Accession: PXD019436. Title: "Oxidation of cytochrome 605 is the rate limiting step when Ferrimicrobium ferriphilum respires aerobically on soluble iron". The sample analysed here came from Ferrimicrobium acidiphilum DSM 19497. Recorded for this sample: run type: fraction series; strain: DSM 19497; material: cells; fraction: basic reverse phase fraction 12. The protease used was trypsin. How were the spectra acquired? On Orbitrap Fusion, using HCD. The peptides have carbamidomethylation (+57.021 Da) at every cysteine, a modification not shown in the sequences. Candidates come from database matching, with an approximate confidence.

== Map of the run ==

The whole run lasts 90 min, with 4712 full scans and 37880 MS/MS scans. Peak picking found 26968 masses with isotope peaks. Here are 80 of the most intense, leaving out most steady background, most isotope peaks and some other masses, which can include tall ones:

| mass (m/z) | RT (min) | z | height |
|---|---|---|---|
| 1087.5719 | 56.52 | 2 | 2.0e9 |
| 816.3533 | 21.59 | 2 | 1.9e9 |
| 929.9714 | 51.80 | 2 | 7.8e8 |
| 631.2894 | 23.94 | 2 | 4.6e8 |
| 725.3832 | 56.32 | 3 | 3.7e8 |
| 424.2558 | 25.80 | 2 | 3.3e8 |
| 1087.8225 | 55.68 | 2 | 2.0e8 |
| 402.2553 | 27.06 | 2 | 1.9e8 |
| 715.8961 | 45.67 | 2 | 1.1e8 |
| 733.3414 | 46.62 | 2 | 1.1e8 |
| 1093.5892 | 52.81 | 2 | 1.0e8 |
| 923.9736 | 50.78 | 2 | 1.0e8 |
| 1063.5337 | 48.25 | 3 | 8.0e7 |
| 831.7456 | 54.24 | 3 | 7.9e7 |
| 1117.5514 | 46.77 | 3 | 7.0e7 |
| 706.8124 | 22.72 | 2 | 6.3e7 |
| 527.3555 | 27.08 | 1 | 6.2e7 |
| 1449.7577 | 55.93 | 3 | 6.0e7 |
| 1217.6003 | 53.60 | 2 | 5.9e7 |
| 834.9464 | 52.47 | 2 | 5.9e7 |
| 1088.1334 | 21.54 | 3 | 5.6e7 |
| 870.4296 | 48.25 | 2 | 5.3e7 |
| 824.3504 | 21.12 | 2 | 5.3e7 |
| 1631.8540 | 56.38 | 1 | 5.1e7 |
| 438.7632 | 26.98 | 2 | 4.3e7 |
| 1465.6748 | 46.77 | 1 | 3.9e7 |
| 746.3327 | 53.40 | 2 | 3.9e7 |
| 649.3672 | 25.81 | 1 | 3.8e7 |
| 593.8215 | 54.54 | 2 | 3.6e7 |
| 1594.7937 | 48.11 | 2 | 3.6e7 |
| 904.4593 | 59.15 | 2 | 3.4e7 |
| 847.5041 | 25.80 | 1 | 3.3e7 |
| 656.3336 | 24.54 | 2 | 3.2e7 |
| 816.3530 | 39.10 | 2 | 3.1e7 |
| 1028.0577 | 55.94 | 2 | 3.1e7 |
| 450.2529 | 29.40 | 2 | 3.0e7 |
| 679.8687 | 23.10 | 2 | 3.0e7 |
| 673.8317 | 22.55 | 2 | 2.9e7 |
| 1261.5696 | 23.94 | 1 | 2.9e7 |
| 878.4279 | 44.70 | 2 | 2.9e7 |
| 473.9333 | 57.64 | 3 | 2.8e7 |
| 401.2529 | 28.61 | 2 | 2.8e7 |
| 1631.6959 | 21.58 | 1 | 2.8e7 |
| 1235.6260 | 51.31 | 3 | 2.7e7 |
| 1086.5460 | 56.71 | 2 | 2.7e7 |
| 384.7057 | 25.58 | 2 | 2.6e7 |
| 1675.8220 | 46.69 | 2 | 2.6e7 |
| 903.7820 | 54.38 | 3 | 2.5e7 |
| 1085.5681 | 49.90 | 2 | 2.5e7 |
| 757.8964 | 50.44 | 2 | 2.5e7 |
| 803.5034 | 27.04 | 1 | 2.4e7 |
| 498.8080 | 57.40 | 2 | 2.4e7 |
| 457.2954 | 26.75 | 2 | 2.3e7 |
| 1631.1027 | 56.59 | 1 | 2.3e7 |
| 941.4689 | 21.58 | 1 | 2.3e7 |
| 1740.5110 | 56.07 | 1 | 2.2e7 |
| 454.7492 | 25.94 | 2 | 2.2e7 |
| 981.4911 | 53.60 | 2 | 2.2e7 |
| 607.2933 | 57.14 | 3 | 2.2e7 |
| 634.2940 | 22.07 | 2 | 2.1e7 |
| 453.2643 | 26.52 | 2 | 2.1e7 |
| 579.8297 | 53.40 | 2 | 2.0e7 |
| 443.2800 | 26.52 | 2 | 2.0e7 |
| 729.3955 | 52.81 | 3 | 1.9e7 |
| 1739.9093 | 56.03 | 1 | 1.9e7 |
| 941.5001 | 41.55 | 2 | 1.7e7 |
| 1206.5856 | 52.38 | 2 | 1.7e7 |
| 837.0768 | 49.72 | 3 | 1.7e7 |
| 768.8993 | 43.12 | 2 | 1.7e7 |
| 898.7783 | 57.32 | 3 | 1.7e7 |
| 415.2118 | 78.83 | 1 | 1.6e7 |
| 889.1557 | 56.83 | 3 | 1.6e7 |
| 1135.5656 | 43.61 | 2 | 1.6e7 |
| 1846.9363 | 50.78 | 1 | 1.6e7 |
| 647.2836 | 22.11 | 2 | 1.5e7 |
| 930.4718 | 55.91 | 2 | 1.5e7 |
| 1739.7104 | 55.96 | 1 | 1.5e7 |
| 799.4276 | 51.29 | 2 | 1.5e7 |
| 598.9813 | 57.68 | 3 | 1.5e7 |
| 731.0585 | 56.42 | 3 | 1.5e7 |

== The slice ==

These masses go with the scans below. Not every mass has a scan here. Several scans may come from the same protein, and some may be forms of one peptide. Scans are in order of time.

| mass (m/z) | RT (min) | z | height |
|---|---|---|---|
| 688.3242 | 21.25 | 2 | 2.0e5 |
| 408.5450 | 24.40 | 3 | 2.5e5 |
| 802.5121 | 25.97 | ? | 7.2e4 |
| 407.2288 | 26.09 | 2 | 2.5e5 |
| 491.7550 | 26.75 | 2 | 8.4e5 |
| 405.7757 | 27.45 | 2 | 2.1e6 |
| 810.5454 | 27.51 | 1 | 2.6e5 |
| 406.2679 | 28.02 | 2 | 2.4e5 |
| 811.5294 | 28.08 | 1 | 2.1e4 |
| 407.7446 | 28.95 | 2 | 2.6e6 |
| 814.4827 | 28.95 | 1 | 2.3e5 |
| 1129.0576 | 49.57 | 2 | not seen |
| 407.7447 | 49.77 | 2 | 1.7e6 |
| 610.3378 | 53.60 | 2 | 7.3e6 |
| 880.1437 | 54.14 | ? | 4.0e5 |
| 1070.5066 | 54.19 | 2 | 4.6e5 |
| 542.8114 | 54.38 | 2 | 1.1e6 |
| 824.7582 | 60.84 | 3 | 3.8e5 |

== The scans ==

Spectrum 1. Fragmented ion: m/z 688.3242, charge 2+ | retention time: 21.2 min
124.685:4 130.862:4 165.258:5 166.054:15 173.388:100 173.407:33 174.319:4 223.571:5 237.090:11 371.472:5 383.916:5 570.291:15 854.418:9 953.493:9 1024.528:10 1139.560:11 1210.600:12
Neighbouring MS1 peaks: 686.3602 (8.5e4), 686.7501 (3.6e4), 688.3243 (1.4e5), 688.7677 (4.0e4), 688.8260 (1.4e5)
Candidate: LGEAKPEEVADAM[+15.9949]
Reliability: probable
Alternatives: none found
Matched peaks:
* 166.054 = y1
* 237.090 = y2
* 570.291 = b11(2+)
* 854.418 = b8
* 953.493 = b9
* 1024.528 = b10
* 1139.560 = b11
* 1210.600 = b12

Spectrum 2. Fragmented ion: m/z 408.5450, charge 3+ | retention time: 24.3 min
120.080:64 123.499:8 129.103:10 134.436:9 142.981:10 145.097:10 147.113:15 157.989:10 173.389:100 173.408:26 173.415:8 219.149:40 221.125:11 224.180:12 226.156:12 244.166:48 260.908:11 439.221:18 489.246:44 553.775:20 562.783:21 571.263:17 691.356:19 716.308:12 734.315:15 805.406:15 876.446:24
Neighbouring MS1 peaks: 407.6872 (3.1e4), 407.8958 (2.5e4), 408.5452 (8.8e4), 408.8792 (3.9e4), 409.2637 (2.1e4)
Candidate: VFTANHFYPK
Reliability: secure
Alternatives: none found
Matched peaks:
* 120.080 = imm(F)
* 129.103 = y1-H2O
* 147.113 = y1
* 219.149 = a2
* 226.156 = y2-H2O
* 244.166 = y2
* 489.246 = y8(2+)
* 553.775 = y9-H2O(2+)
* 562.783 = y9(2+)
* 691.356 = y5
* 805.406 = y6
* 876.446 = y7

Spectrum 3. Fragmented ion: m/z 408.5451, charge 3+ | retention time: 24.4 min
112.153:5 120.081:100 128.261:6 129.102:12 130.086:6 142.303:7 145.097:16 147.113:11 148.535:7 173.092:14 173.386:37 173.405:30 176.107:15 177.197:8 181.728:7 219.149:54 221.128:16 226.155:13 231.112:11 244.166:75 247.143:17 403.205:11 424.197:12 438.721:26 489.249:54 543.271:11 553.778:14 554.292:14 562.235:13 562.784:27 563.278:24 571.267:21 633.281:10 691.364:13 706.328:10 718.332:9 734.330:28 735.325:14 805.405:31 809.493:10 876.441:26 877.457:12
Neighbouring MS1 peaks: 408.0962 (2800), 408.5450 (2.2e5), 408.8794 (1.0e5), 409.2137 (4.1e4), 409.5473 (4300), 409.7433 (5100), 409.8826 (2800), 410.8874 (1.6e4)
The same precursor as scan 2 and at about the same time. Recurring here: that scan's y1, y2, y5, y6, y7, y8(2+) and y9(2+).
Candidate: VFTANHFYPK
Reliability: secure
Alternatives: none found
Matched peaks:
* 120.081 = imm(F)
* 129.102 = y1-H2O
* 130.086 = y1-NH3
* 145.097 = int TA-CO
* 147.113 = y1
* 173.092 = int TA
* 219.149 = a2
* 226.155 = y2-H2O
* 244.166 = y2
* 247.143 = b2
* 403.205 = y6(2+)
* 424.197 = int TANH
* 438.721 = y7(2+)
* 489.249 = y8(2+)
* 553.778 = y9-H2O(2+)
* 554.292 = y4
* 562.784 = y9(2+)
* 691.364 = y5
* 805.405 = y6
* 876.441 = y7

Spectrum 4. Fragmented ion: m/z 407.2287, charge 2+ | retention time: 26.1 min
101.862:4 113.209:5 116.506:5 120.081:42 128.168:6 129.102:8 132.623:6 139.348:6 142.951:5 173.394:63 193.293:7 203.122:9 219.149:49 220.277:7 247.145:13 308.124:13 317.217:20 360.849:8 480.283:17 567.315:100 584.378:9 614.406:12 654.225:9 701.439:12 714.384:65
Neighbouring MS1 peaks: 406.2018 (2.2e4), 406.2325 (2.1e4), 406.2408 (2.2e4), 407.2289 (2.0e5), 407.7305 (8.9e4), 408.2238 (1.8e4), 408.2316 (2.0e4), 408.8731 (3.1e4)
Candidate: VFSYGLK
Reliability: secure
Alternatives: none found
Matched peaks:
* 120.081 = imm(F)
* 129.102 = y1-H2O
* 219.149 = a2
* 247.145 = b2
* 308.124 = int SYG
* 317.217 = y3
* 480.283 = y4
* 567.315 = y5
* 714.384 = y6

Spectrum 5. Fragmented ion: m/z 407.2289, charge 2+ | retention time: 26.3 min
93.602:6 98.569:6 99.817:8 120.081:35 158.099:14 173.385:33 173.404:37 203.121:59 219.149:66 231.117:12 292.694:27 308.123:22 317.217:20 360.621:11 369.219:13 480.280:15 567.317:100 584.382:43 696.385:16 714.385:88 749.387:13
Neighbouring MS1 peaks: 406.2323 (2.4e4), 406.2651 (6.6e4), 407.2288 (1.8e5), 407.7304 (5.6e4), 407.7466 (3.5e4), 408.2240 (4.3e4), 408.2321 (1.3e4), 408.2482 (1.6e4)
Same precursor as scan 4 and at about the same time. Recurring here: scan 4's y3, y4, y5 and y6.
Candidate: VFSYGLK
Reliability: secure
Alternatives: none found
Matched peaks:
* 120.081 = imm(F)
* 219.149 = a2
* 308.123 = int SYG
* 317.217 = y3
* 480.280 = y4
* 567.317 = y5
* 696.385 = y6-H2O
* 714.385 = y6

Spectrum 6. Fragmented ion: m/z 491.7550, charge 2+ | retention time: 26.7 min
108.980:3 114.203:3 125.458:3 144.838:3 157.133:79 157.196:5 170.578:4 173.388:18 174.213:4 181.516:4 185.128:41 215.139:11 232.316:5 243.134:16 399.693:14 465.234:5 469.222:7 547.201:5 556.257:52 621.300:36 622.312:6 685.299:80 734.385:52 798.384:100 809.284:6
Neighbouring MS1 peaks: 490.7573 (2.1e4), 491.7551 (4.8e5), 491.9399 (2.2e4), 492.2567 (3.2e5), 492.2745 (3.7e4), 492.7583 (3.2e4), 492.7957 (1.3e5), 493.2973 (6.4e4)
Candidate: AIIESFM[+15.9949]R
Reliability: secure
Alternatives: none found
Matched peaks:
* 157.133 = a2
* 185.128 = b2
* 215.139 = int IE-CO
* 243.134 = int IE
* 399.693 = y6(2+)
* 469.222 = y3
* 556.257 = y4
* 621.300 = y5-CH4SO
* 685.299 = y5
* 734.385 = y6-CH4SO
* 798.384 = y6

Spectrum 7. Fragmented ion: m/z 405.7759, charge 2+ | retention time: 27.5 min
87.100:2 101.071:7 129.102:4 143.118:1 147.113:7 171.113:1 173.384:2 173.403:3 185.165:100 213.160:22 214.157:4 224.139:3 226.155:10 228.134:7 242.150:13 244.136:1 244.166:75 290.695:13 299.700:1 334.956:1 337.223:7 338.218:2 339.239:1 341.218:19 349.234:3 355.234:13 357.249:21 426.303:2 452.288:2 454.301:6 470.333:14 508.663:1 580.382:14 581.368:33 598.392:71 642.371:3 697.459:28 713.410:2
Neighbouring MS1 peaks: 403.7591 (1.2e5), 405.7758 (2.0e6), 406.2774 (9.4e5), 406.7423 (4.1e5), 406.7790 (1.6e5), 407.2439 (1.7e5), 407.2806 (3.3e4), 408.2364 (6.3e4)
Candidate: LVQILPK
Reliability: secure
Alternatives: none found
Matched peaks:
* 101.071 = imm(Q)
* 129.102 = y1-H2O
* 147.113 = y1
* 185.165 = a2
* 213.160 = b2
* 214.157 = int QI-CO
* 226.155 = y2-H2O
* 228.134 = int VQ
* 242.150 = int QI
* 244.166 = y2
* 299.700 = y5(2+)
* 339.239 = y3-H2O
* 341.218 = b3
* 349.234 = y6(2+)
* 355.234 = int QIL
* 357.249 = y3
* 452.288 = int QILP
* 454.301 = b4
* 470.333 = y4
* 581.368 = y5-NH3
* 598.392 = y5
* 697.459 = y6

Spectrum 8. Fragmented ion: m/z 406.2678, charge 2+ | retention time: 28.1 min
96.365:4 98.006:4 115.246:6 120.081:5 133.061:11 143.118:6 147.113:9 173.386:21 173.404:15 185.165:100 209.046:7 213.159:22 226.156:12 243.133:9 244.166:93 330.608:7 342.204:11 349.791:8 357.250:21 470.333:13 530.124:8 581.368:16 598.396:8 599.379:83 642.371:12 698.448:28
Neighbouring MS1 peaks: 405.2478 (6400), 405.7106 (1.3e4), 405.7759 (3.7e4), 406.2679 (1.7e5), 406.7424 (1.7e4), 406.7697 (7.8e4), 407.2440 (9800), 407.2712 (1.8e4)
Compared with scan 7, this peptide measures about 0.98 Da heavier. Recurring here: scan 7's b2, y1, y2, y3 and y4. Moved by the same mass: scan 7's b3 to 342.204, y5 to 599.379, y6 to 698.448.
Candidate: LVQ[+0.9840]ILPK
Reliability: secure
Alternatives: none found
Matched peaks:
* 147.113 = y1
* 185.165 = a2
* 213.159 = b2
* 226.156 = y2-H2O
* 243.133 = int Q[+0.9840]I
* 244.166 = y2
* 342.204 = b3
* 357.250 = y3
* 470.333 = y4
* 599.379 = y5
* 698.448 = y6

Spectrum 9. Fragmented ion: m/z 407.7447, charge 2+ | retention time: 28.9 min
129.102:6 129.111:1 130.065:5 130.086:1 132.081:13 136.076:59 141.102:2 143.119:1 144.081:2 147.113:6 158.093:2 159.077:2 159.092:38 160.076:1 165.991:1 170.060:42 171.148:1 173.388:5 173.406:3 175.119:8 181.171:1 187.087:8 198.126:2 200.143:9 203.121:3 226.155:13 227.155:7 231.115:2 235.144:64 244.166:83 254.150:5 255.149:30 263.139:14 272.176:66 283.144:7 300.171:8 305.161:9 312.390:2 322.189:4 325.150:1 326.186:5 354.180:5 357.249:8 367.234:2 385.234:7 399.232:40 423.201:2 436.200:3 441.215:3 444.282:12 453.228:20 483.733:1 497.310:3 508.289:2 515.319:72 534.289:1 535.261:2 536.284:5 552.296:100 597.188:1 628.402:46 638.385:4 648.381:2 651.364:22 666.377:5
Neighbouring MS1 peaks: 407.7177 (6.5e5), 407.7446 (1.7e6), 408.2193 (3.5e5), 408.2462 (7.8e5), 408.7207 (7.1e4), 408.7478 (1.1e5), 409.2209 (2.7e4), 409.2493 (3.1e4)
Candidate: WIASLPK
Reliability: secure
Alternatives: none found
Matched peaks:
* 129.102 = y1-H2O
* 130.086 = y1-NH3
* 147.113 = y1
* 159.077 = int AS
* 159.092 = imm(W)
* 226.155 = y2-H2O
* 244.166 = y2
* 272.176 = a2
* 300.171 = b2
* 357.249 = y3
* 399.232 = p-NH3(2+)
* 444.282 = y4
* 497.310 = y5-H2O
* 515.319 = y5
* 628.402 = y6

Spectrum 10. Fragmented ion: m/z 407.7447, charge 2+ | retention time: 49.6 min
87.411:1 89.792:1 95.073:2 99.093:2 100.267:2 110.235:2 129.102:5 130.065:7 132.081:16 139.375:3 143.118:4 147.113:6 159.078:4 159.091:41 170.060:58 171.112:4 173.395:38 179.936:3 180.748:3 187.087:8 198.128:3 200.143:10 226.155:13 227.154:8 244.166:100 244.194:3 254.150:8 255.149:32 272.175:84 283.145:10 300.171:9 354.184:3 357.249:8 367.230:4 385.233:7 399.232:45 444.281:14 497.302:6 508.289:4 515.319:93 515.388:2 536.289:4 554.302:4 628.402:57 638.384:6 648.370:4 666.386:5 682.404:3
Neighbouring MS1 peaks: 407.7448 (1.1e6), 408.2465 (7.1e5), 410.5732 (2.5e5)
Same precursor as scan 9, but 21 min later. The peaks in common include that scan's b2, y1, y2, y3, y4, y5 and y6.
Candidate: WIASLPK
Reliability: secure
Alternatives: none found
Matched peaks:
* 129.102 = y1-H2O
* 147.113 = y1
* 159.078 = int AS
* 159.091 = imm(W)
* 226.155 = y2-H2O
* 244.166 = y2
* 272.175 = a2
* 300.171 = b2
* 357.249 = y3
* 399.232 = p-NH3(2+)
* 444.281 = y4
* 515.319 = y5
* 628.402 = y6

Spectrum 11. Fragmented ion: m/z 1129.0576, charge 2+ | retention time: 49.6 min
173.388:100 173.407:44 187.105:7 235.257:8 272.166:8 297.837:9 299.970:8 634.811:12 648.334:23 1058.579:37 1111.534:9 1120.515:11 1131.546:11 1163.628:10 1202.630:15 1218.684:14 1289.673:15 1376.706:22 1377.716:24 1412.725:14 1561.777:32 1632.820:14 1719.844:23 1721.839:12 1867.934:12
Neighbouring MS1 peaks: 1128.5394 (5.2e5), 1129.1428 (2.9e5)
Candidate: GGYLFSAGQSSGSPSLISSTTPR
Reliability: probable
Alternatives: none found
Matched peaks:
* 648.334 = y6
* 1058.579 = y10
* 1202.630 = y12
* 1289.673 = y13
* 1376.706 = y14
* 1377.716 = y14+i
* 1561.777 = y16
* 1632.820 = y17
* 1719.844 = y18

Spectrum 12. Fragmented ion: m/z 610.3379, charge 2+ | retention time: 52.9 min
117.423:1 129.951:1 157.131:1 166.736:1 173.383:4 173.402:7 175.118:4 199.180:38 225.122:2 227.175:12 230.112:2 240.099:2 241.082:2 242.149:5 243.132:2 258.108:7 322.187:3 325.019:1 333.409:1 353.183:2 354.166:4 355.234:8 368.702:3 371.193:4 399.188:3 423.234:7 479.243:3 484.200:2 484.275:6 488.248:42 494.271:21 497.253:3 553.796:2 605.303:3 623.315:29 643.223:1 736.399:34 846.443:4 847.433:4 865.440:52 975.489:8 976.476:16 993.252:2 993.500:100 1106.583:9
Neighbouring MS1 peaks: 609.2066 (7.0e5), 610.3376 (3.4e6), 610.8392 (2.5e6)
Candidate: IIQELEATFR
Reliability: secure
Alternatives: none found
Matched peaks:
* 175.118 = y1
* 199.180 = a2
* 225.122 = int EL-H2O
* 227.175 = b2
* 230.112 = int QE-CO
* 240.099 = int QE-H2O
* 242.149 = int IQ
* 243.132 = int EL
* 258.108 = int QE
* 322.187 = y2
* 353.183 = int IQE-H2O
* 355.234 = b3
* 368.702 = y6(2+)
* 371.193 = int IQE
* 423.234 = y3
* 484.275 = b4
* 488.248 = y8-H2O(2+)
* 494.271 = y4
* 497.253 = y8(2+)
* 553.796 = y9(2+)
* 605.303 = y5-H2O
* 623.315 = y5
* 736.399 = y6
* 847.433 = y7-H2O
* 865.440 = y7
* 975.489 = y8-H2O
* 976.476 = y8-NH3
* 993.500 = y8
* 1106.583 = y9

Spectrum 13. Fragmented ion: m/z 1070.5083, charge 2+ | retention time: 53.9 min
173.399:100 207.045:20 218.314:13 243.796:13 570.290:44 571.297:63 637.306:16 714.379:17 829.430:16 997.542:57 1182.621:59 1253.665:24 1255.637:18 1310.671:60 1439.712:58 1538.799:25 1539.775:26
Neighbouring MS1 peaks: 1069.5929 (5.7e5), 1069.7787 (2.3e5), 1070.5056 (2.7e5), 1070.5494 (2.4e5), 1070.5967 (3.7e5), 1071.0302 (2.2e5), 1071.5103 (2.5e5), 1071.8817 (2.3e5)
Candidate: YGYAM[+15.9949]VEGAGGAPSVFSYGLK
Reliability: probable
Alternatives: none found
Matched peaks:
* 637.306 = b6-CH4SO
* 714.379 = y6
* 997.542 = y9
* 1182.621 = y12
* 1253.665 = y13
* 1310.671 = y14
* 1439.712 = y15
* 1538.799 = y16

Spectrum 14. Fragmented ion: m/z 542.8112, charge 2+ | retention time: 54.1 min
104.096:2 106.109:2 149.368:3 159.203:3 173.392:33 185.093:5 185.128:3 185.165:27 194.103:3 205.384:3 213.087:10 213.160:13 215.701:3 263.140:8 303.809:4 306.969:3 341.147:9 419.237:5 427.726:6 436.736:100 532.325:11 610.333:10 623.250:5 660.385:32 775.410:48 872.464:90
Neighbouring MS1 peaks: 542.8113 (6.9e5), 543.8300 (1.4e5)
Candidate: LVPDQIRPF
Reliability: secure
Alternatives: none found
Matched peaks:
* 185.093 = int PD-CO
* 185.165 = a2
* 213.087 = int PD
* 213.160 = b2
* 263.140 = y2
* 341.147 = int PDQ
* 419.237 = y3
* 427.726 = y7-H2O(2+)
* 436.736 = y7(2+)
* 532.325 = y4
* 610.333 = int PDQIR
* 660.385 = y5
* 775.410 = y6
* 872.464 = y7

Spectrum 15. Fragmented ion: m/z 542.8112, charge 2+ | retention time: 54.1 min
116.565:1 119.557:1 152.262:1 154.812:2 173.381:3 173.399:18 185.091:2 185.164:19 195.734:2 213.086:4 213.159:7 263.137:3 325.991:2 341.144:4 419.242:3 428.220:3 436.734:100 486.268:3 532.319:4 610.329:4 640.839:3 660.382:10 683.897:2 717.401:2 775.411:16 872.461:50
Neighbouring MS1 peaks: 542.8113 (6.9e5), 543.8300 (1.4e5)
The same precursor as scan 14 and at about the same time. The peaks in common include that scan's b2, y2, y3, y4, y5, y6, y7 and y7(2+).
Candidate: LVPDQIRPF
Reliability: secure
Alternatives: none found
Matched peaks:
* 185.091 = int PD-CO
* 185.164 = a2
* 213.086 = int PD
* 213.159 = b2
* 263.137 = y2
* 341.144 = int PDQ
* 419.242 = y3
* 428.220 = y7-NH3(2+)
* 436.734 = y7(2+)
* 486.268 = y8(2+)
* 532.319 = y4
* 610.329 = int PDQIR
* 660.382 = y5
* 775.411 = y6
* 872.461 = y7

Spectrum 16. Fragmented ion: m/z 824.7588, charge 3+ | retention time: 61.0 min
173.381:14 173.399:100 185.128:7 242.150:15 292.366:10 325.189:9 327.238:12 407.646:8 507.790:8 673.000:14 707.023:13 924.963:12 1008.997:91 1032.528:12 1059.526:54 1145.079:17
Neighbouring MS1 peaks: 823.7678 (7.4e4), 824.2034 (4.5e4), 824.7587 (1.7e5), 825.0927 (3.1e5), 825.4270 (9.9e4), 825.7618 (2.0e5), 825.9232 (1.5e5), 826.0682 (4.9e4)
Candidate: LAGITPAGVICEVVTEDKQNMAR
Reliability: uncertain
Alternatives: none found
Matched peaks:
* 185.128 = b2
* 242.150 = b3
* 325.189 = int PAGV
* 924.963 = y16(2+)
* 1008.997 = y18(2+)
* 1059.526 = y19(2+)

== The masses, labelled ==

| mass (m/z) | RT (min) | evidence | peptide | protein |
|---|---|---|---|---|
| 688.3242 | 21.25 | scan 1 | LGEAKPEEVADAM[+15.9949] | aceE |
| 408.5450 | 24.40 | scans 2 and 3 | VFTANHFYPK | Leucine-binding protein domain-containing protein (A0A0D8FYA6) |
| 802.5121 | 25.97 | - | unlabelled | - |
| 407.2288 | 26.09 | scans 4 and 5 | VFSYGLK | Leucine-binding protein domain-containing protein (A0A0D8FYA6) |
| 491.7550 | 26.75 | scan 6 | AIIESFM[+15.9949]R | uvrA |
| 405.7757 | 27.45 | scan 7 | LVQILPK | Leucine-binding protein domain-containing protein (A0A0D8FYA6) |
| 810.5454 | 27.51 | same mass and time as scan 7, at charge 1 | LVQILPK | Leucine-binding protein domain-containing protein (A0A0D8FYA6) |
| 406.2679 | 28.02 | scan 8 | LVQ[+0.9840]ILPK | Leucine-binding protein domain-containing protein (A0A0D8FYA6) |
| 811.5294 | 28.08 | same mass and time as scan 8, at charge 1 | LVQ[+0.9840]ILPK | Leucine-binding protein domain-containing protein (A0A0D8FYA6) |
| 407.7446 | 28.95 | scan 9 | WIASLPK | Leucine-binding protein domain-containing protein (A0A0D8FYA6) |
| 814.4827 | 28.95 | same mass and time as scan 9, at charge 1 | WIASLPK | Leucine-binding protein domain-containing protein (A0A0D8FYA6) |
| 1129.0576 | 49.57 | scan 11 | GGYLFSAGQSSGSPSLISSTTPR | aceE |
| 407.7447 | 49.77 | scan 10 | WIASLPK | Leucine-binding protein domain-containing protein (A0A0D8FYA6) |
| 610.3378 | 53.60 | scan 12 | IIQELEATFR | aceE |
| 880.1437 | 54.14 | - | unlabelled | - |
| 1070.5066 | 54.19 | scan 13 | YGYAM[+15.9949]VEGAGGAPSVFSYGLK | Leucine-binding protein domain-containing protein (A0A0D8FYA6) |
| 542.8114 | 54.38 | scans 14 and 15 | LVPDQIRPF | aceE |
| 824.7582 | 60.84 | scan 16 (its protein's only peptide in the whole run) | LAGITPAGVICEVVTEDKQNMAR (uncertain) | ribBA, if the peptide is right (rests on one peptide) |

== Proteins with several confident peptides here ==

- Scans 1, 11, 12, 14 and 15: 4 peptides of Pyruvate dehydrogenase E1 component (aceE, A0A0D8FY29). These scans cover residues 328-337, 775-797, 885-893 and 937-949 of its 963 residues.
- Scans 2, 3, 4, 5, 7, 8, 9, 10 and 13: 5 peptides of Leucine-binding protein domain-containing protein (FEAC_09740, A0A0D8FYA6). These scans cover residues 145-165, 184-190, 269-278 and 407-413 of its 428 residues.